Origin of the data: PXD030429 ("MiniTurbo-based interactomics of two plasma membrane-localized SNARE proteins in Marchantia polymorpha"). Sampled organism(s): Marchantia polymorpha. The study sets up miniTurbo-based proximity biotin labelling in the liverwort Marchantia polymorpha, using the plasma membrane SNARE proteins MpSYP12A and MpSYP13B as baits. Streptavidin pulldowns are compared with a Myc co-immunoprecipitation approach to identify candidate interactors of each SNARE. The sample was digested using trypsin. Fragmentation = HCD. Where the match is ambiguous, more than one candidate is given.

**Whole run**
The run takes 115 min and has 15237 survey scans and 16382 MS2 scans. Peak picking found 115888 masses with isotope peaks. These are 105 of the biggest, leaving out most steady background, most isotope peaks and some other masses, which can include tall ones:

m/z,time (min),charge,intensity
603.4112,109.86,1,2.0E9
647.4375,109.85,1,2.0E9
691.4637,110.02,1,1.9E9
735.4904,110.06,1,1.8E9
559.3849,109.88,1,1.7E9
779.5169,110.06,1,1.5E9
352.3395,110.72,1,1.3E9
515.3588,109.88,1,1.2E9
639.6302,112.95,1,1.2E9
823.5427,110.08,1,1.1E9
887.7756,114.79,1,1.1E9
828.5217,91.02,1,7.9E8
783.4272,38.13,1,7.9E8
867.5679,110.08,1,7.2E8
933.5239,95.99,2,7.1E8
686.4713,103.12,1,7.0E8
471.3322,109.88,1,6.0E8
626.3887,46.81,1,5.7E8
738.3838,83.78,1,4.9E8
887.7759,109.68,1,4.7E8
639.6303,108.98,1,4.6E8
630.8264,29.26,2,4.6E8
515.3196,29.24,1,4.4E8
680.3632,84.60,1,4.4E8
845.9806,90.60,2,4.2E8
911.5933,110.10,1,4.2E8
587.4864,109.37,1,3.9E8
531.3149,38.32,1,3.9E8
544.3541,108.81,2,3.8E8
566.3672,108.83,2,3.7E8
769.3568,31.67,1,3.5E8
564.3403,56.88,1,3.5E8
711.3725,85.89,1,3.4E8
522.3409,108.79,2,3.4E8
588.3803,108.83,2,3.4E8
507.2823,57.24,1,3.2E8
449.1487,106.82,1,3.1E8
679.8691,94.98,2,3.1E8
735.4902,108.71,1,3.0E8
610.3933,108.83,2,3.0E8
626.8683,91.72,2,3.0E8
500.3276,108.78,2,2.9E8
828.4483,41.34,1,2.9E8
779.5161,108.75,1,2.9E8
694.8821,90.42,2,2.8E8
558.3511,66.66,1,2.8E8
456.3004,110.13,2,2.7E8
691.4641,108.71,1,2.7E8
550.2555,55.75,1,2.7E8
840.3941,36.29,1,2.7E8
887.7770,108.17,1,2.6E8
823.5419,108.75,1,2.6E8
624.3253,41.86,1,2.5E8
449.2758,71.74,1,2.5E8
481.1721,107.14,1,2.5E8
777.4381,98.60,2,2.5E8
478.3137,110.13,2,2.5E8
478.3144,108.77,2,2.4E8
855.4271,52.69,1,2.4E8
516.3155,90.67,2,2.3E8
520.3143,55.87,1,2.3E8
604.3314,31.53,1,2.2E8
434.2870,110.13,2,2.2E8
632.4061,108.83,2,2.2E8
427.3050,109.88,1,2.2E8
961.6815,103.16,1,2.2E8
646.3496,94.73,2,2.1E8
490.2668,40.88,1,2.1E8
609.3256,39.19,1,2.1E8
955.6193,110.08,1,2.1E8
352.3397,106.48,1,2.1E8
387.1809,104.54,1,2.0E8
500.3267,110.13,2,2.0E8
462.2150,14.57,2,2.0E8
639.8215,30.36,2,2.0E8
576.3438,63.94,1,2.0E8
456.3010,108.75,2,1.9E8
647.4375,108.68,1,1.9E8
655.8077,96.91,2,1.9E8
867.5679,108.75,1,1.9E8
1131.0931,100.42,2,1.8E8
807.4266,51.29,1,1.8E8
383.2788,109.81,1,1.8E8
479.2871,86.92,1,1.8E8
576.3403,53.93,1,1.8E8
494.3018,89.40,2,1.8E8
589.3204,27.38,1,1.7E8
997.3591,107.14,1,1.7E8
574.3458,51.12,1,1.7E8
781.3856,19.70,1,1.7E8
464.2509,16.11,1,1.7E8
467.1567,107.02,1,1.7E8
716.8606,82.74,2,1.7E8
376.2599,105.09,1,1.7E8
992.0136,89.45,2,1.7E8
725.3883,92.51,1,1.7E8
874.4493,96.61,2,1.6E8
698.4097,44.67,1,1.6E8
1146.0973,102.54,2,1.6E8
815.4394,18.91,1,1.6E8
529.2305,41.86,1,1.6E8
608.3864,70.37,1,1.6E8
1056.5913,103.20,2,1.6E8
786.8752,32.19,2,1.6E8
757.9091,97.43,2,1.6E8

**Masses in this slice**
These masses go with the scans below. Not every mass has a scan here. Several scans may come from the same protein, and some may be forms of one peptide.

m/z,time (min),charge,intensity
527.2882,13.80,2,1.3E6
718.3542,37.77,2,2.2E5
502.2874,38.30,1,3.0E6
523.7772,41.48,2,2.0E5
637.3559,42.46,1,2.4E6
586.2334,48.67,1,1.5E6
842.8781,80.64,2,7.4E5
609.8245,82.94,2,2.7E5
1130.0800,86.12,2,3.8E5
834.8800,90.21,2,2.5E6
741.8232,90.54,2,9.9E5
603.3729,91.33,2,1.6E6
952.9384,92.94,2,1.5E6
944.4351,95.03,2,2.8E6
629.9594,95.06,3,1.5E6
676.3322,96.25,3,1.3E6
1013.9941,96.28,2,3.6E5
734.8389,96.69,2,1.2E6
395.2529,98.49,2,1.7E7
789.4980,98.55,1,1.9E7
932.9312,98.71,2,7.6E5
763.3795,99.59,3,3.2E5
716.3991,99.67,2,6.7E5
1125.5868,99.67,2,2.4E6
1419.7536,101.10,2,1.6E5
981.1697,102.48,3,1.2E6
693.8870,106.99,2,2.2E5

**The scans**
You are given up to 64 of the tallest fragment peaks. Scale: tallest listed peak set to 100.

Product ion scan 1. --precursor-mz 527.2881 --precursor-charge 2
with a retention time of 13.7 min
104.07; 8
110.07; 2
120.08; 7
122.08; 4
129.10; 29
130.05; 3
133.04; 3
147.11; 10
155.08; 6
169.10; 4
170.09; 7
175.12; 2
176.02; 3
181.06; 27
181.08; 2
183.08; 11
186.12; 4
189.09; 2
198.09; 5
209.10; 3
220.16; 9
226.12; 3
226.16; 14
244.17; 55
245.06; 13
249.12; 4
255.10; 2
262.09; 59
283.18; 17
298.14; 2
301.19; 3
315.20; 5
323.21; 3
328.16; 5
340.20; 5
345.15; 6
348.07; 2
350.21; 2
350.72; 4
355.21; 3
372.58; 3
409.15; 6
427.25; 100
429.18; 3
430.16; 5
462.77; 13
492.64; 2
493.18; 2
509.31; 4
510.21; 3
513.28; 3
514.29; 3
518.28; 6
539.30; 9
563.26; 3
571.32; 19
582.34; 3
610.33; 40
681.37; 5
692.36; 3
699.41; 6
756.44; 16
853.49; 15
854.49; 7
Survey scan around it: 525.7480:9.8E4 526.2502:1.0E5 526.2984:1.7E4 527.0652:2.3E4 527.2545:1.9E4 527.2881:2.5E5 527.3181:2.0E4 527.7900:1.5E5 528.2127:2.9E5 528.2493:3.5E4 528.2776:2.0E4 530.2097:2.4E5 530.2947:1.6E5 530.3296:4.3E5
Candidates:
1. [Acetyl]-SAPGKGAGAAPK	99%
From: LysM domain-containing protein (AXG93_3265s1020, A0A176VM98)
Assigned peaks:
104.07; 8 none
110.07; 2 none
120.08; 7 none
122.08; 4 none
129.10; 29 y1-H2O
130.05; 3 b1
133.04; 3 none
147.11; 10 y1
155.08; 6 PG internal
169.10; 4 AP internal
170.09; 7 none
175.12; 2 none
176.02; 3 none
181.06; 27 none
181.08; 2 none
183.08; 11 b2-H2O
186.12; 4 GK internal
189.09; 2 none
198.09; 5 none
209.10; 3 none
220.16; 9 none
226.12; 3 APG internal
226.16; 14 y2-H2O
244.17; 55 y2
245.06; 13 none
249.12; 4 none
255.10; 2 none
262.09; 59 none
283.18; 17 PGK internal
298.14; 2 b3
301.19; 3 none
315.20; 5 y3
323.21; 3 none
328.16; 5 none
340.20; 5 PGKG internal
345.15; 6 none
348.07; 2 none
350.21; 2 y8^2+
350.72; 4 none
355.21; 3 none
372.58; 3 none
409.15; 6 none
427.25; 100 y10^2+
429.18; 3 none
430.16; 5 none
462.77; 13 y11^2+
492.64; 2 none
493.18; 2 none
509.31; 4 none
510.21; 3 none
513.28; 3 none
514.29; 3 y6
518.28; 6 p-H2O^2+
539.30; 9 none
563.26; 3 none
571.32; 19 y7
582.34; 3 none
610.33; 40 none
681.37; 5 none
692.36; 3 none
699.41; 6 y8
756.44; 16 y9
853.49; 15 y10
854.49; 7 none

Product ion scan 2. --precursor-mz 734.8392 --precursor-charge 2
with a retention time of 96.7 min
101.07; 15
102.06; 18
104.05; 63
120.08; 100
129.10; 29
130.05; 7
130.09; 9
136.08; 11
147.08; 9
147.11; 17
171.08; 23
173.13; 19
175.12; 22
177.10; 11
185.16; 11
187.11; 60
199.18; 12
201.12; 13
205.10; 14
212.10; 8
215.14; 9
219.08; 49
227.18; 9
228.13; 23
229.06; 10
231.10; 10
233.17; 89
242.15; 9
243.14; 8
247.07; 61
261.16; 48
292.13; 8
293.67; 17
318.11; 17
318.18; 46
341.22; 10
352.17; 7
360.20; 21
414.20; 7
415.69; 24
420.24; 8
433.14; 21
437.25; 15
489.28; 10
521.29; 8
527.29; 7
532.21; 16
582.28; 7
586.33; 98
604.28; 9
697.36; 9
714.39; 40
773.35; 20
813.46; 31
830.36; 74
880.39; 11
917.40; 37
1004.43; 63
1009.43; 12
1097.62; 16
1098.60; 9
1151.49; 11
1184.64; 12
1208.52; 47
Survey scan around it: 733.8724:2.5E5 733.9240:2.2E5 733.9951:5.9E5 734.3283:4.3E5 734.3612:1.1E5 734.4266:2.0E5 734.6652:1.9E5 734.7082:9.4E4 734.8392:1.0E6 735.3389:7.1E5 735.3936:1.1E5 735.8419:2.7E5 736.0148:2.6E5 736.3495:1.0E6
Candidates:
1. LFGFSSPEEDNAR	99%
From: ABC transporter domain-containing protein (Mp_4g06670, A0AAF6B743)
Assigned peaks:
101.07; 15 none
102.06; 18 imm(E)
104.05; 63 none
120.08; 100 imm(F)
129.10; 29 none
130.05; 7 none
130.09; 9 none
136.08; 11 none
147.08; 9 none
147.11; 17 none
171.08; 23 none
173.13; 19 none
175.12; 22 y1
177.10; 11 none
185.16; 11 none
187.11; 60 none
199.18; 12 none
201.12; 13 none
205.10; 14 none
212.10; 8 none
215.14; 9 none
219.08; 49 none
227.18; 9 none
228.13; 23 none
229.06; 10 none
231.10; 10 none
233.17; 89 a2
242.15; 9 none
243.14; 8 none
247.07; 61 none
261.16; 48 b2
292.13; 8 GFS internal
293.67; 17 none
318.11; 17 none
318.18; 46 b3
341.22; 10 none
352.17; 7 FGF internal
360.20; 21 y3
414.20; 7 none
415.69; 24 y7^2+
420.24; 8 none
433.14; 21 none
437.25; 15 none
489.28; 10 none
521.29; 8 none
527.29; 7 none
532.21; 16 none
582.28; 7 none
586.33; 98 none
604.28; 9 none
697.36; 9 none
714.39; 40 none
773.35; 20 none
813.46; 31 none
830.36; 74 y7
880.39; 11 none
917.40; 37 y8
1004.43; 63 y9
1009.43; 12 none
1097.62; 16 none
1098.60; 9 none
1151.49; 11 y10
1184.64; 12 none
1208.52; 47 y11

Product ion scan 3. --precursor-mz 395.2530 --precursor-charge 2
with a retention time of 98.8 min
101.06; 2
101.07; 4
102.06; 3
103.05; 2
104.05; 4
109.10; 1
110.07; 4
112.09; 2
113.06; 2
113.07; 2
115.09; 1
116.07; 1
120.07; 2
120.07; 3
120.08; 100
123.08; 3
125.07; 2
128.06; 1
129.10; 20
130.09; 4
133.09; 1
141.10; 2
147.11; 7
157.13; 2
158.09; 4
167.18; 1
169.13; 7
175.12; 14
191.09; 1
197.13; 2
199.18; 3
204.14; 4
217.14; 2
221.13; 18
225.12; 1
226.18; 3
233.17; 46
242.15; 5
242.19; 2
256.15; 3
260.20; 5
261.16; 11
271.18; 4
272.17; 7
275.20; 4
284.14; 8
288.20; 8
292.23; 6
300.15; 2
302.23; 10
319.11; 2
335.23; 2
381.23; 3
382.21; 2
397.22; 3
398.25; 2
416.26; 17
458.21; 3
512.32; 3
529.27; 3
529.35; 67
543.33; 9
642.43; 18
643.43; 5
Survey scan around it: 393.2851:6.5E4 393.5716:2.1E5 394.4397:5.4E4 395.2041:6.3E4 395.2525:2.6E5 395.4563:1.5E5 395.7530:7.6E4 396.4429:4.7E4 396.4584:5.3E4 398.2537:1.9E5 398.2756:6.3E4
Candidates:
1. FLIRIAG	90%
From: EF-hand domain-containing protein (AXG93_4452s1050, A0A176VW57)
Assigned peaks:
101.06; 2 none
101.07; 4 none
102.06; 3 none
103.05; 2 none
104.05; 4 none
109.10; 1 none
110.07; 4 none
112.09; 2 imm(R-NH3)
113.06; 2 none
113.07; 2 none
115.09; 1 none
116.07; 1 none
120.07; 2 none
120.07; 3 none
120.08; 100 imm(F)
123.08; 3 none
125.07; 2 none
128.06; 1 none
129.10; 20 none
130.09; 4 none
133.09; 1 none
141.10; 2 none
147.11; 7 none
157.13; 2 none
158.09; 4 none
167.18; 1 none
169.13; 7 none
175.12; 14 none
191.09; 1 none
197.13; 2 none
199.18; 3 none
204.14; 4 none
217.14; 2 none
221.13; 18 none
225.12; 1 none
226.18; 3 none
233.17; 46 a2
242.15; 5 y3-H2O
242.19; 2 none
256.15; 3 none
260.20; 5 none
261.16; 11 b2
271.18; 4 none
272.17; 7 none
275.20; 4 none
284.14; 8 none
288.20; 8 none
292.23; 6 none
300.15; 2 none
302.23; 10 none
319.11; 2 none
335.23; 2 none
381.23; 3 none
382.21; 2 none
397.22; 3 none
398.25; 2 y4-H2O
416.26; 17 y4
458.21; 3 none
512.32; 3 y5-NH3
529.27; 3 none
529.35; 67 y5
543.33; 9 none
642.43; 18 y6
643.43; 5 b5

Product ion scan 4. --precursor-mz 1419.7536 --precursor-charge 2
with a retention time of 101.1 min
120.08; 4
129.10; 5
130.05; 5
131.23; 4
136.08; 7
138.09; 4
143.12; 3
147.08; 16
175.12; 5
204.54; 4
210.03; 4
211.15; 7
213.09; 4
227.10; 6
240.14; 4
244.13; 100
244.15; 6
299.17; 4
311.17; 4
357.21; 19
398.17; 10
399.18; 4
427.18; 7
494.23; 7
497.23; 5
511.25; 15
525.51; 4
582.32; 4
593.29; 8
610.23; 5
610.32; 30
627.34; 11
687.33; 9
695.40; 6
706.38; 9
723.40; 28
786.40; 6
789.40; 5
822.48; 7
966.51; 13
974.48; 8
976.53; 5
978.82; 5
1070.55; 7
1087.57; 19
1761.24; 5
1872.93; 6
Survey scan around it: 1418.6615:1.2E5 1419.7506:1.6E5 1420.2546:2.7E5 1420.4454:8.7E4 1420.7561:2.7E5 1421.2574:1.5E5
Candidates:
1. VFDVKEANAIPDVDFIVPGENLVIPQ	90%
From: LysM domain-containing protein (AXG93_3265s1020, A0A176VM98)
Assigned peaks:
120.08; 4 imm(F)
129.10; 5 none
130.05; 5 y1-NH3
131.23; 4 none
136.08; 7 none
138.09; 4 none
143.12; 3 none
147.08; 16 y1
175.12; 5 none
204.54; 4 none
210.03; 4 none
211.15; 7 none
213.09; 4 none
227.10; 6 y2-NH3
240.14; 4 none
244.13; 100 y2
244.15; 6 none
299.17; 4 NAI internal
311.17; 4 none
357.21; 19 y3
398.17; 10 none
399.18; 4 none
427.18; 7 none
494.23; 7 none
497.23; 5 none
511.25; 15 PGENL internal
525.51; 4 none
582.32; 4 none
593.29; 8 none
610.23; 5 none
610.32; 30 PGENLV internal
627.34; 11 none
687.33; 9 PDVDFI internal
695.40; 6 none
706.38; 9 none
723.40; 28 none
786.40; 6 none
789.40; 5 b7
822.48; 7 none
966.51; 13 y9
974.48; 8 b9
976.53; 5 none
978.82; 5 none
1070.55; 7 b10-NH3
1087.57; 19 b10
1761.24; 5 none
1872.93; 6 b17

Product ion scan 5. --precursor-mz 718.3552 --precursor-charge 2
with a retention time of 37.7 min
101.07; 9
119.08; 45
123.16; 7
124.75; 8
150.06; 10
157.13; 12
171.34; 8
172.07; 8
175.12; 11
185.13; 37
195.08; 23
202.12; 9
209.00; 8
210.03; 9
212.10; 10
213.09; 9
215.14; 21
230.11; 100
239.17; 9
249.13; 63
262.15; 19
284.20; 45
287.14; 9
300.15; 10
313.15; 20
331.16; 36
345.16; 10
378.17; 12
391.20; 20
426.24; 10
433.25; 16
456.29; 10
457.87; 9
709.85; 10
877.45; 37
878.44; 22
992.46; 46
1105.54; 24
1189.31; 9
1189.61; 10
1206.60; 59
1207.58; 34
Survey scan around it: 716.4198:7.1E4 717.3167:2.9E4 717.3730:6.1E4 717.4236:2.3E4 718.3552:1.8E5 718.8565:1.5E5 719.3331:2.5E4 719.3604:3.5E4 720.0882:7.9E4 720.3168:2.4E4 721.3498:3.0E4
Candidates:
1. TQTLDGSQTLESR	99%
From: Helicase ATP-binding domain-containing protein (AXG93_4316s1000, A0A176VRR5)
Assigned peaks:
101.07; 9 imm(Q)
119.08; 45 none
123.16; 7 none
124.75; 8 none
150.06; 10 none
157.13; 12 none
171.34; 8 none
172.07; 8 none
175.12; 11 y1
185.13; 37 none
195.08; 23 none
202.12; 9 a2
209.00; 8 none
210.03; 9 none
212.10; 10 b2-H2O
213.09; 9 b2-NH3
215.14; 21 TL internal
230.11; 100 b2
239.17; 9 none
249.13; 63 none
262.15; 19 y2
284.20; 45 none
287.14; 9 none
300.15; 10 none
313.15; 20 b3-H2O
331.16; 36 b3
345.16; 10 none
378.17; 12 none
391.20; 20 y3
426.24; 10 b4-H2O
433.25; 16 none
456.29; 10 none
457.87; 9 none
709.85; 10 none
877.45; 37 y8
878.44; 22 none
992.46; 46 y9
1105.54; 24 none
1189.31; 9 none
1189.61; 10 none
1206.60; 59 y11
1207.58; 34 none

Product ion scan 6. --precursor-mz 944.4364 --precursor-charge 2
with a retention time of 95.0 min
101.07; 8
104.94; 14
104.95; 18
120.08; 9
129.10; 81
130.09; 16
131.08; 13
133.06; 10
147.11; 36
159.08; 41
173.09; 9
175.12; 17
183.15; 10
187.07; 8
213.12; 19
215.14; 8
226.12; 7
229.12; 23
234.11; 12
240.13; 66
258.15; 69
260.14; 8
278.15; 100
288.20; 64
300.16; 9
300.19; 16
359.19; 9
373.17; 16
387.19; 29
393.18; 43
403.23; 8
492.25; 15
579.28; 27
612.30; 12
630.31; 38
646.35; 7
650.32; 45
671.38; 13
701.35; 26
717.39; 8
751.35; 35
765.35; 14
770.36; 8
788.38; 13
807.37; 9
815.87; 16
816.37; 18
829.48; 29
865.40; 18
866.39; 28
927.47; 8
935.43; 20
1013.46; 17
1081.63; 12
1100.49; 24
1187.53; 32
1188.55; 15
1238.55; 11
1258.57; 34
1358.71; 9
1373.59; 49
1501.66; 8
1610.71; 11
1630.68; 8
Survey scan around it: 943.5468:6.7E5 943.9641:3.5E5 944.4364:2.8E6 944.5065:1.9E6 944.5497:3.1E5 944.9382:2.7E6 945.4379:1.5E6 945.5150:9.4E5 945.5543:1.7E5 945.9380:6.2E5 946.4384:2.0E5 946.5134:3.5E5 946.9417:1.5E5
Candidates:
1. SAVEKDASSFTDASVDMK	99%
From: LysM domain-containing protein (AXG93_3265s1020, A0A176VM98)
Assigned peaks:
101.07; 8 none
104.94; 14 none
104.95; 18 none
120.08; 9 imm(F)
129.10; 81 y1-H2O
130.09; 16 y1-NH3
131.08; 13 a2
133.06; 10 none
147.11; 36 y1
159.08; 41 b2
173.09; 9 none
175.12; 17 none
183.15; 10 none
187.07; 8 DA internal
213.12; 19 none
215.14; 8 none
226.12; 7 none
229.12; 23 VE internal
234.11; 12 none
240.13; 66 b3-H2O
258.15; 69 b3
260.14; 8 y2-H2O
278.15; 100 y2
288.20; 64 none
300.16; 9 AVE internal
300.19; 16 none
359.19; 9 a4
373.17; 16 EKD internal
387.19; 29 b4
393.18; 43 y3
403.23; 8 none
492.25; 15 y4
579.28; 27 y5
612.30; 12 b6-H2O
630.31; 38 b6
646.35; 7 none
650.32; 45 y6
671.38; 13 none
701.35; 26 b7
717.39; 8 none
751.35; 35 y14^2+
765.35; 14 y7
770.36; 8 none
788.38; 13 b8
807.37; 9 none
815.87; 16 y15^2+
816.37; 18 y15^2+ iso1
829.48; 29 none
865.40; 18 y16^2+
866.39; 28 y8
927.47; 8 none
935.43; 20 p-H2O^2+
1013.46; 17 y9
1081.63; 12 none
1100.49; 24 y10
1187.53; 32 y11
1188.55; 15 none
1238.55; 11 b12
1258.57; 34 y12
1358.71; 9 none
1373.59; 49 y13
1501.66; 8 none
1610.71; 11 b16
1630.68; 8 none

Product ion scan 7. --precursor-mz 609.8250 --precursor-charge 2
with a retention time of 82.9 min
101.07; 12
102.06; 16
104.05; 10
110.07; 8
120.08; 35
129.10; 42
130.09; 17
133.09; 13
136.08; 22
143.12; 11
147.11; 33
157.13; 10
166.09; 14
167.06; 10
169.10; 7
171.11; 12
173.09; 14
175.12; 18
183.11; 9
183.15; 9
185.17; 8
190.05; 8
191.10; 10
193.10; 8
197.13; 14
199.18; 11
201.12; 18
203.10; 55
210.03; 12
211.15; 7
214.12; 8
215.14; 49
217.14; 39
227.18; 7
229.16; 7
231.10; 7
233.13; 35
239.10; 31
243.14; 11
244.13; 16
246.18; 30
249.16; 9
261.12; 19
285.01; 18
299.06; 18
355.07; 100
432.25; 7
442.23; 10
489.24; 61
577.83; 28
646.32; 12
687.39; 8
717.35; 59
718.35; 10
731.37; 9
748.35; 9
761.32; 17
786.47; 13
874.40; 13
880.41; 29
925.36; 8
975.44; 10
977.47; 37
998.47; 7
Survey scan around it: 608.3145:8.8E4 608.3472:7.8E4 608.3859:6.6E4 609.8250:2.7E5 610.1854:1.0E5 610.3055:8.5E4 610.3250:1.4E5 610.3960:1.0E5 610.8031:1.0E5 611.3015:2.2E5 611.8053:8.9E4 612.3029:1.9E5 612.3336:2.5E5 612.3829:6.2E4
Candidates:
1. [Acetyl]-M[Oxidation]DKVNDLVVK	85%
2. something else	15%
From: ABC-type xenobiotic transporter (AXG93_2550s1470, A0A176VLG8)
Assigned peaks:
101.07; 12 none
102.06; 16 none
104.05; 10 imm(M)
110.07; 8 none
120.08; 35 none
129.10; 42 y1-H2O
130.09; 17 y1-NH3
133.09; 13 none
136.08; 22 none
143.12; 11 none
147.11; 33 y1
157.13; 10 none
166.09; 14 none
167.06; 10 none
169.10; 7 none
171.11; 12 none
173.09; 14 none
175.12; 18 none
183.11; 9 none
183.15; 9 none
185.17; 8 none
190.05; 8 b1
191.10; 10 none
193.10; 8 none
197.13; 14 none
199.18; 11 none
201.12; 18 none
203.10; 55 none
210.03; 12 none
211.15; 7 none
214.12; 8 none
215.14; 49 none
217.14; 39 none
227.18; 7 none
229.16; 7 y2-NH3
231.10; 7 none
233.13; 35 none
239.10; 31 none
243.14; 11 none
244.13; 16 none
246.18; 30 y2
249.16; 9 none
261.12; 19 none
285.01; 18 none
299.06; 18 none
355.07; 100 none
432.25; 7 none
442.23; 10 none
489.24; 61 none
577.83; 28 p-CH4SO^2+
646.32; 12 none
687.39; 8 y6
717.35; 59 none
718.35; 10 none
731.37; 9 none
748.35; 9 none
761.32; 17 b6
786.47; 13 y7
874.40; 13 b7
880.41; 29 none
925.36; 8 none
975.44; 10 none
977.47; 37 none
998.47; 7 none

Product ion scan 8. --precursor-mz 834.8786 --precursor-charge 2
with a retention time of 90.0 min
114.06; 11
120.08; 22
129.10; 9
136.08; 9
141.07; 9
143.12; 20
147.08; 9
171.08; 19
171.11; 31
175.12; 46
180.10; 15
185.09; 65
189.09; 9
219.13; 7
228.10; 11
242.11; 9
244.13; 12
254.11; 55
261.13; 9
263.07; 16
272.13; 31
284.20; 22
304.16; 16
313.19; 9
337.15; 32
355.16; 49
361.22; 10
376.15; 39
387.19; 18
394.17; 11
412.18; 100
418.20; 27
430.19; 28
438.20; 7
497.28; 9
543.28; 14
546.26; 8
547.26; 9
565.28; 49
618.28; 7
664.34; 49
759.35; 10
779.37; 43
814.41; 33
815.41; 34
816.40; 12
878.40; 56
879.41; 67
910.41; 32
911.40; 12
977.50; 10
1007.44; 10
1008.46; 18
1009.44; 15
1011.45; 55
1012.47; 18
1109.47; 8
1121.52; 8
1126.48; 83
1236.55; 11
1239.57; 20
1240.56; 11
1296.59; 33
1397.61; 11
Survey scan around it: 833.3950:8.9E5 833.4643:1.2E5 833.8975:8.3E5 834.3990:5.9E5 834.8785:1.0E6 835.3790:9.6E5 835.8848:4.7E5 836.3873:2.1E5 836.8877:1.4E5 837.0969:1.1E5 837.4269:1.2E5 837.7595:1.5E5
Candidates:
1. [Acetyl]-AASTGLDTMDVFNER	99%
From: ABC transporter domain-containing protein (Mp_4g06670, A0AAF6B743)
Assigned peaks:
114.06; 11 b1
120.08; 22 imm(F)
129.10; 9 none
136.08; 9 none
141.07; 9 none
143.12; 20 GL-CO internal
147.08; 9 none
171.08; 19 ST-H2O internal
171.11; 31 GL internal
175.12; 46 y1
180.10; 15 none
185.09; 65 b2
189.09; 9 ST internal
219.13; 7 none
228.10; 11 none
242.11; 9 none
244.13; 12 a3
254.11; 55 b3-H2O
261.13; 9 none
263.07; 16 none
272.13; 31 b3
284.20; 22 none
304.16; 16 y2
313.19; 9 none
337.15; 32 none
355.16; 49 b4-H2O
361.22; 10 none
376.15; 39 none
387.19; 18 TGLD internal
394.17; 11 none
412.18; 100 b5-H2O
418.20; 27 y3
430.19; 28 b5
438.20; 7 none
497.28; 9 none
543.28; 14 b6
546.26; 8 none
547.26; 9 y4-H2O
565.28; 49 y4
618.28; 7 none
664.34; 49 y5
759.35; 10 b8
779.37; 43 y6
814.41; 33 none
815.41; 34 none
816.40; 12 none
878.40; 56 none
879.41; 67 none
910.41; 32 y7
911.40; 12 none
977.50; 10 none
1007.44; 10 none
1008.46; 18 none
1009.44; 15 none
1011.45; 55 y8
1012.47; 18 none
1109.47; 8 y9-NH3
1121.52; 8 none
1126.48; 83 y9
1236.55; 11 none
1239.57; 20 y10
1240.56; 11 none
1296.59; 33 y11
1397.61; 11 none

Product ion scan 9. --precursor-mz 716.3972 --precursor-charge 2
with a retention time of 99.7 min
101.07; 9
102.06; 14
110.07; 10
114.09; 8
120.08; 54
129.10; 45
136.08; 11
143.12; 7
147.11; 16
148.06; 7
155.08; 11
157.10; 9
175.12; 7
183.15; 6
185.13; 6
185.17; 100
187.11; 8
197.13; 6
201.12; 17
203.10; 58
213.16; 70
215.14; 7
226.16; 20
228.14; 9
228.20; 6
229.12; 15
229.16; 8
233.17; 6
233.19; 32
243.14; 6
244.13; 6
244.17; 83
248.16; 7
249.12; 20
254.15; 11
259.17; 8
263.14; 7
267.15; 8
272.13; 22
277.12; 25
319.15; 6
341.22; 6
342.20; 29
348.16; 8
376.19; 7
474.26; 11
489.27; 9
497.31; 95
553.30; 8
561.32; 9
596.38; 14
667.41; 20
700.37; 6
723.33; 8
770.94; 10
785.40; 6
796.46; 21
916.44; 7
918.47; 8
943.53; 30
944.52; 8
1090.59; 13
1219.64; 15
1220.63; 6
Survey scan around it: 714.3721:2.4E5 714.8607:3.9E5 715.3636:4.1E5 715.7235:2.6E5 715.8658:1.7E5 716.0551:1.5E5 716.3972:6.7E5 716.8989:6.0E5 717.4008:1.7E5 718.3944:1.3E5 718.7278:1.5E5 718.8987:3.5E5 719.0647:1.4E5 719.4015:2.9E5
Candidates:
1. LVEFFEAVPGVPK	99%
From: ABC transporter domain-containing protein (Mp_4g06670, A0AAF6B743)
Assigned peaks:
101.07; 9 none
102.06; 14 imm(E)
110.07; 10 none
114.09; 8 none
120.08; 54 imm(F)
129.10; 45 y1-H2O
136.08; 11 none
143.12; 7 none
147.11; 16 y1
148.06; 7 none
155.08; 11 PG internal
157.10; 9 GV internal
175.12; 7 none
183.15; 6 none
185.13; 6 none
185.17; 100 a2
187.11; 8 none
197.13; 6 VP internal
201.12; 17 VE-CO internal
203.10; 58 none
213.16; 70 b2
215.14; 7 none
226.16; 20 y2-H2O
228.14; 9 none
228.20; 6 none
229.12; 15 VE internal
229.16; 8 none
233.17; 6 none
233.19; 32 none
243.14; 6 none
244.13; 6 none
244.17; 83 y2
248.16; 7 none
249.12; 20 EF-CO internal
254.15; 11 VPG internal
259.17; 8 none
263.14; 7 none
267.15; 8 none
272.13; 22 none
277.12; 25 EF internal
319.15; 6 none
341.22; 6 none
342.20; 29 b3
348.16; 8 FEA internal
376.19; 7 VEF internal
474.26; 11 none
489.27; 9 b4
497.31; 95 y5
553.30; 8 none
561.32; 9 none
596.38; 14 y6
667.41; 20 y7
700.37; 6 none
723.33; 8 none
770.94; 10 none
785.40; 6 none
796.46; 21 y8
916.44; 7 none
918.47; 8 none
943.53; 30 y9
944.52; 8 none
1090.59; 13 y10
1219.64; 15 y11
1220.63; 6 none

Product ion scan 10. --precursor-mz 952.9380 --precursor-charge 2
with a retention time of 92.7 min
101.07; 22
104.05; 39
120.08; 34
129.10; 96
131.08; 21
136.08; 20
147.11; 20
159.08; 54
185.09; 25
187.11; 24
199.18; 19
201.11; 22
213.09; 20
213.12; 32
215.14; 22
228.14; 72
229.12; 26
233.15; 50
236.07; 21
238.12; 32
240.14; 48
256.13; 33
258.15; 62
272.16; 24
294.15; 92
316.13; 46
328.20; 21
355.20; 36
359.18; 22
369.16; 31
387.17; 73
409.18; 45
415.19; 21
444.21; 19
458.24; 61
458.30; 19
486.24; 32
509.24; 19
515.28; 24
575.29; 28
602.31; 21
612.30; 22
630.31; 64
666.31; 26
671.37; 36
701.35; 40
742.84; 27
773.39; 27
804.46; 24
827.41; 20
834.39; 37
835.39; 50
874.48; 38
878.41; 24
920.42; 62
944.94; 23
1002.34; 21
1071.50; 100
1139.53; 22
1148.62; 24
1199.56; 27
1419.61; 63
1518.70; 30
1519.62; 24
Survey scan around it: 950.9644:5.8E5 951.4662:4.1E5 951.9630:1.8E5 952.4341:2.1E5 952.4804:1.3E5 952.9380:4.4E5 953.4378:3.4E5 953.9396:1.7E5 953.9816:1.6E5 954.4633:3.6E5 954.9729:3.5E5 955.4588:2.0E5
Candidates:
1. SAVEKDASSFTDASVDM[Oxidation]K via the M+1 peak	99%
From: LysM domain-containing protein (AXG93_3265s1020, A0A176VM98)
Assigned peaks:
101.07; 22 none
104.05; 39 imm(M)
120.08; 34 imm(F)
129.10; 96 y1-H2O
131.08; 21 a2
136.08; 20 none
147.11; 20 y1
159.08; 54 b2
185.09; 25 none
187.11; 24 none
199.18; 19 none
201.11; 22 none
213.09; 20 none
213.12; 32 none
215.14; 22 none
228.14; 72 none
229.12; 26 none
233.15; 50 none
236.07; 21 none
238.12; 32 none
240.14; 48 b3-H2O
256.13; 33 none
258.15; 62 b3
272.16; 24 none
294.15; 92 y2
316.13; 46 none
328.20; 21 none
355.20; 36 none
359.18; 22 none
369.16; 31 none
387.17; 73 none
409.18; 45 y3
415.19; 21 none
444.21; 19 none
458.24; 61 none
458.30; 19 none
486.24; 32 none
509.24; 19 none
515.28; 24 b5
575.29; 28 none
602.31; 21 none
612.30; 22 b6-H2O
630.31; 64 b6
666.31; 26 y6
671.37; 36 none
701.35; 40 b7
742.84; 27 none
773.39; 27 none
804.46; 24 none
827.41; 20 none
834.39; 37 none
835.39; 50 none
874.48; 38 none
878.41; 24 none
920.42; 62 none
944.94; 23 none
1002.34; 21 none
1071.50; 100 none
1139.53; 22 y11-CH4SO
1148.62; 24 none
1199.56; 27 none
1419.61; 63 none
1518.70; 30 none
1519.62; 24 none

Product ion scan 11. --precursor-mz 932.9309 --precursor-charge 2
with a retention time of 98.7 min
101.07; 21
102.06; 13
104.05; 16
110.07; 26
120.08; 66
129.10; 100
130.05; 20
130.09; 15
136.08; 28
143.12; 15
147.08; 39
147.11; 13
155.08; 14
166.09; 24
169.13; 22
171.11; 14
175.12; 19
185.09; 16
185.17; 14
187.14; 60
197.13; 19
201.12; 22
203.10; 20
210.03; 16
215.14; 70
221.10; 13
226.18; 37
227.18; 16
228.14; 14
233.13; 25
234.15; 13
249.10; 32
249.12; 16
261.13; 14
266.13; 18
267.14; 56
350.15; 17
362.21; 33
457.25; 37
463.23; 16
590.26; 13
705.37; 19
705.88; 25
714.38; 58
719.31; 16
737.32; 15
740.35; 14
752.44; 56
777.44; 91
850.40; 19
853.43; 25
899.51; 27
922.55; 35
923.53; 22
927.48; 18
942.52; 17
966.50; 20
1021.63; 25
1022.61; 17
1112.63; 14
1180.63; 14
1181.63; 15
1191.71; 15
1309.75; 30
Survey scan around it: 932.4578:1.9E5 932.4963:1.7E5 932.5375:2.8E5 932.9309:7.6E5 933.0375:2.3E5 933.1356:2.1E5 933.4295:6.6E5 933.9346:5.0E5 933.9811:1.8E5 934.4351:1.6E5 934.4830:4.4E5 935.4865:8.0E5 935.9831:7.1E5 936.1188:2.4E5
Candidates:
1. TLFMDEISTGLDSSTTF	90%
From: ABC transporter domain-containing protein (Mp_4g06670, A0AAF6B743)
Assigned peaks:
101.07; 21 none
102.06; 13 imm(E)
104.05; 16 imm(M)
110.07; 26 none
120.08; 66 imm(F)
129.10; 100 none
130.05; 20 none
130.09; 15 none
136.08; 28 none
143.12; 15 none
147.08; 39 none
147.11; 13 none
155.08; 14 none
166.09; 24 y1
169.13; 22 none
171.11; 14 none
175.12; 19 none
185.09; 16 none
185.17; 14 none
187.14; 60 a2
197.13; 19 b2-H2O
201.12; 22 none
203.10; 20 none
210.03; 16 none
215.14; 70 b2
221.10; 13 none
226.18; 37 none
227.18; 16 none
228.14; 14 none
233.13; 25 none
234.15; 13 none
249.10; 32 none
249.12; 16 y2-H2O
261.13; 14 none
266.13; 18 none
267.14; 56 y2
350.15; 17 none
362.21; 33 b3
457.25; 37 none
463.23; 16 none
590.26; 13 b5-H2O
705.37; 19 none
705.88; 25 none
714.38; 58 none
719.31; 16 b6-H2O
737.32; 15 b6
740.35; 14 none
752.44; 56 none
777.44; 91 none
850.40; 19 b7
853.43; 25 none
899.51; 27 none
922.55; 35 none
923.53; 22 none
927.48; 18 none
942.52; 17 none
966.50; 20 none
1021.63; 25 none
1022.61; 17 none
1112.63; 14 none
1180.63; 14 none
1181.63; 15 none
1191.71; 15 none
1309.75; 30 none

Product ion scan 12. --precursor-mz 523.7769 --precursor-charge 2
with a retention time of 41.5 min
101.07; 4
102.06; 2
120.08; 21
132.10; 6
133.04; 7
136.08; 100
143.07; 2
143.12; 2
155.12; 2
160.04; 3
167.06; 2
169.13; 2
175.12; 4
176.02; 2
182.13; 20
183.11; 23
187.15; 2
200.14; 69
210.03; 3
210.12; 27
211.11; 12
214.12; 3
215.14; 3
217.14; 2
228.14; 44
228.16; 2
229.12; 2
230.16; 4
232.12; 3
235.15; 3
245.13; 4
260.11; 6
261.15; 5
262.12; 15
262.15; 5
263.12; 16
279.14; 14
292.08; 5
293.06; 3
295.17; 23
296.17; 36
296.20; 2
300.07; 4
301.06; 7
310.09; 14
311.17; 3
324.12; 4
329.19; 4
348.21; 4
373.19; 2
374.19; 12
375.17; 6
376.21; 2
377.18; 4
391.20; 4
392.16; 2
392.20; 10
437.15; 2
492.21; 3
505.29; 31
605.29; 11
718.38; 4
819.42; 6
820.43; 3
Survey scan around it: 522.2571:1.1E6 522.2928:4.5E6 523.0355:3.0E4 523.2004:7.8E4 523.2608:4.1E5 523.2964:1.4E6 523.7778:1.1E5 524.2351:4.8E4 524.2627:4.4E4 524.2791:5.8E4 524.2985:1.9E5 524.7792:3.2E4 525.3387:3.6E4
Candidates:
1. LNTIIDSDR	99%
From: ABC-type xenobiotic transporter (AXG93_2550s1470, A0A176VLG8)
Assigned peaks:
101.07; 4 none
102.06; 2 none
120.08; 21 none
132.10; 6 none
133.04; 7 none
136.08; 100 none
143.07; 2 none
143.12; 2 none
155.12; 2 none
160.04; 3 none
167.06; 2 none
169.13; 2 none
175.12; 4 y1
176.02; 2 none
182.13; 20 none
183.11; 23 none
187.15; 2 none
200.14; 69 a2
210.03; 3 none
210.12; 27 b2-H2O
211.11; 12 b2-NH3
214.12; 3 none
215.14; 3 none
217.14; 2 none
228.14; 44 b2
228.16; 2 none
229.12; 2 none
230.16; 4 none
232.12; 3 none
235.15; 3 none
245.13; 4 none
260.11; 6 none
261.15; 5 none
262.12; 15 none
262.15; 5 none
263.12; 16 none
279.14; 14 none
292.08; 5 none
293.06; 3 none
295.17; 23 none
296.17; 36 none
296.20; 2 none
300.07; 4 none
301.06; 7 none
310.09; 14 none
311.17; 3 b3-H2O
324.12; 4 none
329.19; 4 b3
348.21; 4 none
373.19; 2 none
374.19; 12 none
375.17; 6 none
376.21; 2 none
377.18; 4 y3
391.20; 4 none
392.16; 2 none
392.20; 10 none
437.15; 2 none
492.21; 3 y4
505.29; 31 none
605.29; 11 y5
718.38; 4 y6
819.42; 6 y7
820.43; 3 none

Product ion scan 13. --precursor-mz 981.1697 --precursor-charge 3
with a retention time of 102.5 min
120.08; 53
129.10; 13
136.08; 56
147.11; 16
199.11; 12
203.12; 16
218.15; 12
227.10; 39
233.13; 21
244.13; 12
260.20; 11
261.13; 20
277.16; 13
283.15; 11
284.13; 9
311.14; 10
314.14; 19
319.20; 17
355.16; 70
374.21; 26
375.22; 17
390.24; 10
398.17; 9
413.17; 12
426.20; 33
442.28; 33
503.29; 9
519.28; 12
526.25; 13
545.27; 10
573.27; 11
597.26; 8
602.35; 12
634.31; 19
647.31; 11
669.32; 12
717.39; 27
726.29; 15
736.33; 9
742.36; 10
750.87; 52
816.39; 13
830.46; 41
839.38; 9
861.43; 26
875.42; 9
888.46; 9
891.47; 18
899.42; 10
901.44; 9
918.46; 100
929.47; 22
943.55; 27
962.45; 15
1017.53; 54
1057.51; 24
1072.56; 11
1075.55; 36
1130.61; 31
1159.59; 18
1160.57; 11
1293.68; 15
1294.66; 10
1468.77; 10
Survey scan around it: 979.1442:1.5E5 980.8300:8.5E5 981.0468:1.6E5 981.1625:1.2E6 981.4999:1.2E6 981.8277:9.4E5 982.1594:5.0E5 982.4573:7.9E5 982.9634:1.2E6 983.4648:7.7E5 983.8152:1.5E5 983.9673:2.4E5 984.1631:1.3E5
Candidates:
1. MVPGAGDATVFLPESPADELIIDVQDLK via the M+1 peak	90%
From: Uncharacterized protein (Mp_1g17040, A0AAF6AR30)
Assigned peaks:
120.08; 53 imm(F)
129.10; 13 y1-H2O
136.08; 56 none
147.11; 16 y1
199.11; 12 none
203.12; 16 a2
218.15; 12 none
227.10; 39 none
233.13; 21 none
244.13; 12 none
260.20; 11 y2
261.13; 20 none
277.16; 13 none
283.15; 11 none
284.13; 9 PAD internal
311.14; 10 none
314.14; 19 PES internal
319.20; 17 none
355.16; 70 none
374.21; 26 none
375.22; 17 y3
390.24; 10 none
398.17; 9 PGAGD internal
413.17; 12 PADE internal
426.20; 33 none
442.28; 33 none
503.29; 9 y4
519.28; 12 none
526.25; 13 PADEL internal
545.27; 10 none
573.27; 11 none
597.26; 8 PESPAD internal
602.35; 12 y5
634.31; 19 none
647.31; 11 none
669.32; 12 none
717.39; 27 y6
726.29; 15 none
736.33; 9 none
742.36; 10 none
750.87; 52 none
816.39; 13 none
830.46; 41 y7
839.38; 9 none
861.43; 26 none
875.42; 9 none
888.46; 9 none
891.47; 18 y16^2+
899.42; 10 b10
901.44; 9 none
918.46; 100 none
929.47; 22 none
943.55; 27 y8
962.45; 15 none
1017.53; 54 none
1057.51; 24 none
1072.56; 11 none
1075.55; 36 none
1130.61; 31 none
1159.59; 18 b12
1160.57; 11 none
1293.68; 15 none
1294.66; 10 none
1468.77; 10 y13

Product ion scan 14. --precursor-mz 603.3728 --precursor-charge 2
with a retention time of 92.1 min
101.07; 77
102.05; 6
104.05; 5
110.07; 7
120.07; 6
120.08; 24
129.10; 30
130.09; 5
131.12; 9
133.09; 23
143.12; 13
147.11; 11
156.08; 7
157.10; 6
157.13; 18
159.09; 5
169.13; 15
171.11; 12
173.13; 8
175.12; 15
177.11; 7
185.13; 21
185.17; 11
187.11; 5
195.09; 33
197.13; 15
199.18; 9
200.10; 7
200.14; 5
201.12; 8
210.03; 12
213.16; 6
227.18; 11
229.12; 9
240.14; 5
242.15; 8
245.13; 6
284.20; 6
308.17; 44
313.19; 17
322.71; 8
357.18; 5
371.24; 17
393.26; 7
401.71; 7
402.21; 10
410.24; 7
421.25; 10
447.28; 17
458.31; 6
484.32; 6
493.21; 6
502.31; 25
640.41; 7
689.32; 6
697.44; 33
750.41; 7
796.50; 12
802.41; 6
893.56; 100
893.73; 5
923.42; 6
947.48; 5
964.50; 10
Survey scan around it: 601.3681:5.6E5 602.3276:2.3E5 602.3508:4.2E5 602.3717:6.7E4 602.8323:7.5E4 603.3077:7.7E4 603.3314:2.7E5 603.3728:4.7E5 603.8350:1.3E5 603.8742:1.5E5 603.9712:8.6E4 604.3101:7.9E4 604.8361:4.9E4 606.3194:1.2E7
Candidates:
1. LAQPVGGVIPVR	99%
From: Expansin (AXG93_3242s1400, A0A176WGZ2)
Assigned peaks:
101.07; 77 imm(Q)
102.05; 6 none
104.05; 5 none
110.07; 7 none
120.07; 6 none
120.08; 24 none
129.10; 30 none
130.09; 5 none
131.12; 9 none
133.09; 23 none
143.12; 13 none
147.11; 11 none
156.08; 7 none
157.10; 6 none
157.13; 18 a2
159.09; 5 none
169.13; 15 none
171.11; 12 none
173.13; 8 none
175.12; 15 y1
177.11; 7 none
185.13; 21 b2
185.17; 11 none
187.11; 5 none
195.09; 33 none
197.13; 15 none
199.18; 9 none
200.10; 7 none
200.14; 5 none
201.12; 8 none
210.03; 12 none
213.16; 6 none
227.18; 11 none
229.12; 9 none
240.14; 5 none
242.15; 8 none
245.13; 6 none
284.20; 6 none
308.17; 44 none
313.19; 17 b3
322.71; 8 none
357.18; 5 none
371.24; 17 y3
393.26; 7 none
401.71; 7 none
402.21; 10 none
410.24; 7 b4
421.25; 10 none
447.28; 17 y9^2+
458.31; 6 none
484.32; 6 y4
493.21; 6 none
502.31; 25 none
640.41; 7 y6
689.32; 6 none
697.44; 33 y7
750.41; 7 none
796.50; 12 y8
802.41; 6 none
893.56; 100 y9
893.73; 5 none
923.42; 6 none
947.48; 5 none
964.50; 10 none

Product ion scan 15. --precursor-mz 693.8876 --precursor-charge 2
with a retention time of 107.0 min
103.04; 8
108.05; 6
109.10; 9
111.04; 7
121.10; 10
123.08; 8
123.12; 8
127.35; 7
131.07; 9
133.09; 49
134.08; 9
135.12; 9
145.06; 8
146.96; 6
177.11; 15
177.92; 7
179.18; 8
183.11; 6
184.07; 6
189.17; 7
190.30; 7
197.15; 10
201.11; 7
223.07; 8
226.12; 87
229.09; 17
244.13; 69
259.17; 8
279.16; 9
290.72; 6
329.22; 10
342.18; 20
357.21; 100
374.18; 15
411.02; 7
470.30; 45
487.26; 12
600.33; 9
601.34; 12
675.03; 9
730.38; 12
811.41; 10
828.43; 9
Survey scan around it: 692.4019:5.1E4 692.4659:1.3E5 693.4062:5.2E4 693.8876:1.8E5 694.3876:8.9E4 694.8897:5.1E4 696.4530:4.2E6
Candidates: no reliable match

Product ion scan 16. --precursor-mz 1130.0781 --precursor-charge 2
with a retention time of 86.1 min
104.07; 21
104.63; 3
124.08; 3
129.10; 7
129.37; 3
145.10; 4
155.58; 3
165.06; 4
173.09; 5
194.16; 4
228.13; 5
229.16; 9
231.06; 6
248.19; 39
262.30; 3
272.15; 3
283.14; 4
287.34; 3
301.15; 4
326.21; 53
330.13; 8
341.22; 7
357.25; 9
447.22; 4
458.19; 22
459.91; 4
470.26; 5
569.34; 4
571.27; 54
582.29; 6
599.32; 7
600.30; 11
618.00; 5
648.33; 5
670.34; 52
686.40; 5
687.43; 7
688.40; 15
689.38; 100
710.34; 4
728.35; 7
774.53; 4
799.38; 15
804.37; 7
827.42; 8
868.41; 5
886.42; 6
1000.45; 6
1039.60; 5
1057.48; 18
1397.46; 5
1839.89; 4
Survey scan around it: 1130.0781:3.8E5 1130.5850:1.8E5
Candidates: no peptide assigned

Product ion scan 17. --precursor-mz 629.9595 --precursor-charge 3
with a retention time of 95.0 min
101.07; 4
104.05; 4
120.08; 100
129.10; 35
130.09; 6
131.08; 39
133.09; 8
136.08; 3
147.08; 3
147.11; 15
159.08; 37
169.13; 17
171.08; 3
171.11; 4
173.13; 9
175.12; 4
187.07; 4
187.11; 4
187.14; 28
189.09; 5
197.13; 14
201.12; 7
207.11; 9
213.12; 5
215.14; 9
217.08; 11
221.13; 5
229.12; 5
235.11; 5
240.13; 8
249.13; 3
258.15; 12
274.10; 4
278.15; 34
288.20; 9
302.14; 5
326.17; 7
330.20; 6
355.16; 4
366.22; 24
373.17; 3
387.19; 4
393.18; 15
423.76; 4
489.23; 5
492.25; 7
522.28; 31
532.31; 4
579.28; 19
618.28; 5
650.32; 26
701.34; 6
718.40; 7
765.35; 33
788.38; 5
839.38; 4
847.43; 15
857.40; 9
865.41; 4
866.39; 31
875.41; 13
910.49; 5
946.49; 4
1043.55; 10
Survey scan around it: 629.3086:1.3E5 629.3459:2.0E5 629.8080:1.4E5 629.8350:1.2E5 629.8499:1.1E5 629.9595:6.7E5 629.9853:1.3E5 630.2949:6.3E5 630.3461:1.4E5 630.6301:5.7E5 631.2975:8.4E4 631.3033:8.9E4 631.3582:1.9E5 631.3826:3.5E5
The same neutral mass as scan 6, in a different charge state and at about the same time. Recurring here: scan 6's y2, y3, y4, y5, y6, y7, y8 and y16^2+.
Candidates:
1. SAVEKDASSFTDASVDMK	99%
From: LysM domain-containing protein (AXG93_3265s1020, A0A176VM98)
Assigned peaks:
101.07; 4 none
104.05; 4 imm(M)
120.08; 100 imm(F)
129.10; 35 y1-H2O
130.09; 6 y1-NH3
131.08; 39 a2
133.09; 8 none
136.08; 3 none
147.08; 3 none
147.11; 15 y1
159.08; 37 b2
169.13; 17 none
171.08; 3 none
171.11; 4 AV internal
173.13; 9 none
175.12; 4 none
187.07; 4 DA internal
187.11; 4 SV internal
187.14; 28 none
189.09; 5 TD-CO internal
197.13; 14 none
201.12; 7 VE-CO internal
207.11; 9 SF-CO internal
213.12; 5 none
215.14; 9 none
217.08; 11 TD internal
221.13; 5 FT-CO internal
229.12; 5 VE internal
235.11; 5 SF internal
240.13; 8 b3-H2O
249.13; 3 FT internal
258.15; 12 b3
274.10; 4 DAS internal
278.15; 34 y2
288.20; 9 none
302.14; 5 SVD internal
326.17; 7 none
330.20; 6 none
355.16; 4 EKD-H2O internal
366.22; 24 none
373.17; 3 EKD internal
387.19; 4 b4
393.18; 15 y3
423.76; 4 none
489.23; 5 none
492.25; 7 y4
522.28; 31 none
532.31; 4 none
579.28; 19 y5
618.28; 5 none
650.32; 26 y6
701.34; 6 none
718.40; 7 none
765.35; 33 y7
788.38; 5 b8
839.38; 4 none
847.43; 15 none
857.40; 9 b9-H2O
865.41; 4 y16^2+
866.39; 31 y8
875.41; 13 b9
910.49; 5 none
946.49; 4 none
1043.55; 10 none

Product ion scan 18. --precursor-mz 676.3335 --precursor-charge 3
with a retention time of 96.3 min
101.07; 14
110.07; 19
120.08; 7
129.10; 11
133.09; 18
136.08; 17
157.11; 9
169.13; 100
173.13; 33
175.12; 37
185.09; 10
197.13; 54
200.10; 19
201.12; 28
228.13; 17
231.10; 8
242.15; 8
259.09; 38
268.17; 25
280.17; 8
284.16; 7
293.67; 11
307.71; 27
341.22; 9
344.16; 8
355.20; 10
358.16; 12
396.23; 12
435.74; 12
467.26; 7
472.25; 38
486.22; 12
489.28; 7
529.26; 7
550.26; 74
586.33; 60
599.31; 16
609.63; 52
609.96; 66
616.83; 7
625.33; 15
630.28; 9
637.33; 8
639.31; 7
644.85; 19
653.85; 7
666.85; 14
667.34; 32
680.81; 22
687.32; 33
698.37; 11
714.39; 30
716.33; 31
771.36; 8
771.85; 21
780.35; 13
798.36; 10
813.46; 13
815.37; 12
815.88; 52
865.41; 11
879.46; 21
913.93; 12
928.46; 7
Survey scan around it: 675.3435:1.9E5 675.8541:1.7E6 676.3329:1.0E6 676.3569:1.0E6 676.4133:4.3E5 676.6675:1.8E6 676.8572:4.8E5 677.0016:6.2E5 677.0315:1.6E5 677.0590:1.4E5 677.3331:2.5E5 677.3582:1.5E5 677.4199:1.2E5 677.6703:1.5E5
Candidates:
1. ISPVAQATSDELQHPYDR	99%
From: ABC transporter domain-containing protein (Mp_4g06670, A0AAF6B743)
Assigned peaks:
101.07; 14 imm(Q)
110.07; 19 imm(H)
120.08; 7 none
129.10; 11 none
133.09; 18 none
136.08; 17 imm(Y)
157.11; 9 y1-H2O
169.13; 100 none
173.13; 33 a2
175.12; 37 y1
185.09; 10 none
197.13; 54 none
200.10; 19 none
201.12; 28 b2
228.13; 17 none
231.10; 8 none
242.15; 8 none
259.09; 38 none
268.17; 25 PVA internal
280.17; 8 b3-H2O
284.16; 7 SPV internal
293.67; 11 none
307.71; 27 none
341.22; 9 none
344.16; 8 y5^2+
355.20; 10 SPVA internal
358.16; 12 DEL internal
396.23; 12 PVAQ internal
435.74; 12 none
467.26; 7 PVAQA internal
472.25; 38 none
486.22; 12 DELQ internal
489.28; 7 none
529.26; 7 y8^2+
550.26; 74 y4
586.33; 60 none
599.31; 16 none
609.63; 52 y16^3+
609.96; 66 y16^3+ iso1
616.83; 7 none
625.33; 15 none
630.28; 9 y10^2+
637.33; 8 none
639.31; 7 none
644.85; 19 none
653.85; 7 none
666.85; 14 none
667.34; 32 none
680.81; 22 y11^2+
687.32; 33 y5
698.37; 11 none
714.39; 30 none
716.33; 31 y12^2+
771.36; 8 y13-H2O^2+
771.85; 21 y13-NH3^2+
780.35; 13 y13^2+
798.36; 10 y6-NH3
813.46; 13 none
815.37; 12 y6
815.88; 52 y14^2+
865.41; 11 y15^2+
879.46; 21 none
913.93; 12 y16^2+
928.46; 7 y7

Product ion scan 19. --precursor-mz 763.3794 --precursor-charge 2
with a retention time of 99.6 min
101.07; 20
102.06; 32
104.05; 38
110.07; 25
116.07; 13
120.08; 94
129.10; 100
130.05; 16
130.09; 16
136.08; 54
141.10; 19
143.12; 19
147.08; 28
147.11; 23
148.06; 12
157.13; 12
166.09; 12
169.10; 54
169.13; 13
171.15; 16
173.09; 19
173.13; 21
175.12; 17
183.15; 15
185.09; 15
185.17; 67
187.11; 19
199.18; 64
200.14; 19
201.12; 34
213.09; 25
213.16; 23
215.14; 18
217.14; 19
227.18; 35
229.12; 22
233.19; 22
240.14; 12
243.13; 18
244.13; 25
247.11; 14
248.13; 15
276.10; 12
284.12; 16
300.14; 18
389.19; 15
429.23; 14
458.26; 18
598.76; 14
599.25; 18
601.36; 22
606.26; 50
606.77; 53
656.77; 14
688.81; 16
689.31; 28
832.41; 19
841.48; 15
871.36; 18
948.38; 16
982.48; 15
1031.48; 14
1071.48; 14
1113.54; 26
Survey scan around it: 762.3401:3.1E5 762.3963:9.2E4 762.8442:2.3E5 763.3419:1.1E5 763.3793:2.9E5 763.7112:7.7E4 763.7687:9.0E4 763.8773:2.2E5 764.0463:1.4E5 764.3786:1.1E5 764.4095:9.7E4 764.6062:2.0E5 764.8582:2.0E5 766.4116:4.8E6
Candidates: unassigned

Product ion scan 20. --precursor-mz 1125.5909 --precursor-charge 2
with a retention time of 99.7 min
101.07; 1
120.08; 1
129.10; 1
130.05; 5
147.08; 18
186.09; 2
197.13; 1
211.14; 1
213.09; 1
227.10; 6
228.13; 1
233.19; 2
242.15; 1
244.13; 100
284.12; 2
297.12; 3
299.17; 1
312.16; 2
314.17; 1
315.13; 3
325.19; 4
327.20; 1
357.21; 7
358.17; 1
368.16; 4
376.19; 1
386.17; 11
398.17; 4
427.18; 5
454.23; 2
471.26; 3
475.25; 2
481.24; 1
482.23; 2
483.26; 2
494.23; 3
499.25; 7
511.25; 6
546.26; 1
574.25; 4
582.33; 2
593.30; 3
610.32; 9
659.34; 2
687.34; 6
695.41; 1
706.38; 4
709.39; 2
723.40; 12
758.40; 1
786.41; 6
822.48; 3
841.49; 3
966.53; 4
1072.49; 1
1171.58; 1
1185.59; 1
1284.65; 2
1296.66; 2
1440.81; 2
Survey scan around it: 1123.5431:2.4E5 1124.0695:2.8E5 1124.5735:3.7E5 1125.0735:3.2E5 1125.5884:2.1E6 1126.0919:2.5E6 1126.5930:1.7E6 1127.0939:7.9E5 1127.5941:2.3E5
Relative to scan 4, this peptide measures about 588.33 Da lighter. Recurring here: that scan's y1, y2, y3 and y9. Shifted by that mass: that scan's b10 to 499.25 (b5 here).
Candidates:
1. EANAIPDVDFIVPGENLVIPQ	90%
From: LysM domain-containing protein (AXG93_3265s1020, A0A176VM98)
Assigned peaks:
101.07; 1 imm(Q)
120.08; 1 imm(F)
129.10; 1 none
130.05; 5 y1-NH3
147.08; 18 y1
186.09; 2 AN internal
197.13; 1 VP internal
211.14; 1 IP internal
213.09; 1 PD internal
227.10; 6 y2-NH3
228.13; 1 NL internal
233.19; 2 none
242.15; 1 none
244.13; 100 y2
284.12; 2 PGE internal
297.12; 3 b3-H2O
299.17; 1 NAI internal
312.16; 2 PDV internal
314.17; 1 none
315.13; 3 b3
325.19; 4 none
327.20; 1 NLV internal
357.21; 7 y3
358.17; 1 a4
368.16; 4 b4-H2O
376.19; 1 DFI internal
386.17; 11 b4
398.17; 4 PGEN internal
427.18; 5 PDVD internal
454.23; 2 none
471.26; 3 a5
475.25; 2 VDFI internal
481.24; 1 b5-H2O
482.23; 2 b5-NH3
483.26; 2 none
494.23; 3 none
499.25; 7 b5
511.25; 6 PGENL internal
546.26; 1 none
574.25; 4 PDVDF internal
582.33; 2 none
593.30; 3 none
610.32; 9 PGENLV internal
659.34; 2 none
687.34; 6 PDVDFI internal
695.41; 1 none
706.38; 4 none
709.39; 2 none
723.40; 12 none
758.40; 1 none
786.41; 6 none
822.48; 3 none
841.49; 3 none
966.53; 4 y9
1072.49; 1 b10
1171.58; 1 none
1185.59; 1 b11
1284.65; 2 b12
1296.66; 2 none
1440.81; 2 none

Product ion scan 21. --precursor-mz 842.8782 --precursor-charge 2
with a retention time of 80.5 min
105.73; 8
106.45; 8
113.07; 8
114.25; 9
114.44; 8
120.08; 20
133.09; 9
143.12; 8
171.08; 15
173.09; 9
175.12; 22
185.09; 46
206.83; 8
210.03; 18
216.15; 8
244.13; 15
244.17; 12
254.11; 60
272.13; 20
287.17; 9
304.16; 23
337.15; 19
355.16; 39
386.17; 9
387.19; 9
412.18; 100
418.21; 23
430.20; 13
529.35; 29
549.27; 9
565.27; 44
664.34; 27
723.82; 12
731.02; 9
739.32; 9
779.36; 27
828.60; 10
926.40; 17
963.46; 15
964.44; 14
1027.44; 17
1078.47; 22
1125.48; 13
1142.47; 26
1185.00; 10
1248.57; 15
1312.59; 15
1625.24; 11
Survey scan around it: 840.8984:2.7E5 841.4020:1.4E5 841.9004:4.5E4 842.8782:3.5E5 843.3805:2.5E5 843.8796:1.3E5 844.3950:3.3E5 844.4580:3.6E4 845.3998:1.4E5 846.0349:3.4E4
Relative to scan 8, the neutral mass is about 16.00 Da heavier. Shared peaks include that scan's b3, b5, y1, y2, y3, y4, y5 and y6. Shifted by that mass: scan 8's y7 to 926.40, y8 to 1027.44, y9 to 1142.47, y11 to 1312.59.
Candidates:
1. [Acetyl]-AASTGLDTM[Oxidation]DVFNER	99%
From: ABC transporter domain-containing protein (Mp_4g06670, A0AAF6B743)
Assigned peaks:
105.73; 8 none
106.45; 8 none
113.07; 8 none
114.25; 9 none
114.44; 8 none
120.08; 20 imm(F)
133.09; 9 none
143.12; 8 none
171.08; 15 none
173.09; 9 none
175.12; 22 y1
185.09; 46 b2
206.83; 8 none
210.03; 18 none
216.15; 8 none
244.13; 15 a3
244.17; 12 none
254.11; 60 b3-H2O
272.13; 20 b3
287.17; 9 none
304.16; 23 y2
337.15; 19 none
355.16; 39 b4-H2O
386.17; 9 none
387.19; 9 TGLD internal
412.18; 100 b5-H2O
418.21; 23 y3
430.20; 13 b5
529.35; 29 none
549.27; 9 none
565.27; 44 y4
664.34; 27 y5
723.82; 12 none
731.02; 9 none
739.32; 9 none
779.36; 27 y6
828.60; 10 none
926.40; 17 y7
963.46; 15 y8-CH4SO
964.44; 14 none
1027.44; 17 y8
1078.47; 22 none
1125.48; 13 none
1142.47; 26 y9
1185.00; 10 none
1248.57; 15 none
1312.59; 15 y11
1625.24; 11 none

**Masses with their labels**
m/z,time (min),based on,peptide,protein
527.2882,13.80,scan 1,[Acetyl]-SAPGKGAGAAPK,LysM domain-containing protein (A0A176VM98)
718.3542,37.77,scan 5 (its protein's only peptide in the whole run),TQTLDGSQTLESR,Helicase ATP-binding domain-containing protein (A0A176VRR5) (rests on one peptide)
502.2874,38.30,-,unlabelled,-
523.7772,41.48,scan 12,LNTIIDSDR,ABC-type xenobiotic transporter (A0A176VLG8)
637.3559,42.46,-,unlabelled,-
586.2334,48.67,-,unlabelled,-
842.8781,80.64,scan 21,[Acetyl]-AASTGLDTM[Oxidation]DVFNER,ABC transporter domain-containing protein (A0AAF6B743)
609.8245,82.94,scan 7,[Acetyl]-M[Oxidation]DKVNDLVVK,ABC-type xenobiotic transporter (A0A176VLG8)
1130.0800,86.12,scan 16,unlabelled,-
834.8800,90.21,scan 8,[Acetyl]-AASTGLDTMDVFNER,ABC transporter domain-containing protein (A0AAF6B743)
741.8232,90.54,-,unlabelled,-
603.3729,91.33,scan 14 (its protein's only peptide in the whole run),LAQPVGGVIPVR,Expansin (A0A176WGZ2) (rests on one peptide)
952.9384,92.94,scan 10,SAVEKDASSFTDASVDM[Oxidation]K via the M+1 peak,LysM domain-containing protein (A0A176VM98)
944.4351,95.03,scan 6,SAVEKDASSFTDASVDMK,LysM domain-containing protein (A0A176VM98)
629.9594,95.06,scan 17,SAVEKDASSFTDASVDMK,LysM domain-containing protein (A0A176VM98)
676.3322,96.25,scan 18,ISPVAQATSDELQHPYDR,ABC transporter domain-containing protein (A0AAF6B743)
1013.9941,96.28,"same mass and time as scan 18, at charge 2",ISPVAQATSDELQHPYDR,ABC transporter domain-containing protein (A0AAF6B743)
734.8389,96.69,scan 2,LFGFSSPEEDNAR,ABC transporter domain-containing protein (A0AAF6B743)
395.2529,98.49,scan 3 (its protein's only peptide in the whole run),FLIRIAG,EF-hand domain-containing protein (A0A176VW57) (rests on one peptide)
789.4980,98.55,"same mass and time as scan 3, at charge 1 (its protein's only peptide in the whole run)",FLIRIAG,EF-hand domain-containing protein (A0A176VW57) (rests on one peptide)
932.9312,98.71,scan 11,TLFMDEISTGLDSSTTF,ABC transporter domain-containing protein (A0AAF6B743)
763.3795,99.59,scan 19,unlabelled,-
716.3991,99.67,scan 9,LVEFFEAVPGVPK,ABC transporter domain-containing protein (A0AAF6B743)
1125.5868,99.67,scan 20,EANAIPDVDFIVPGENLVIPQ,LysM domain-containing protein (A0A176VM98)
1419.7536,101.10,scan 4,VFDVKEANAIPDVDFIVPGENLVIPQ,LysM domain-containing protein (A0A176VM98)
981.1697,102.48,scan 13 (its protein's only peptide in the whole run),MVPGAGDATVFLPESPADELIIDVQDLK via the M+1 peak,Uncharacterized protein (A0AAF6AR30) (rests on one peptide)
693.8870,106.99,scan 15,unlabelled,-

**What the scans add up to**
- Scans 1, 4, 6, 10, 17 and 20: 4 peptides of LysM domain-containing protein (AXG93_3265s1020, A0A176VM98). These scans cover residues 2-13, 47-64 and 97-122 of its 174 residues.
- Scans 2, 8, 9, 11, 18 and 21: 5 peptides of ABC transporter domain-containing protein (Mp_4g06670, A0AAF6B743). These scans cover residues 2-16, 110-122, 368-384, 491-508 and 1144-1156 of its 1501 residues.
- Scans 7 and 12: 2 peptides of ABC-type xenobiotic transporter (AXG93_2550s1470, A0A176VLG8). These scans cover residues 1-10 and 1445-1453 of its 1640 residues.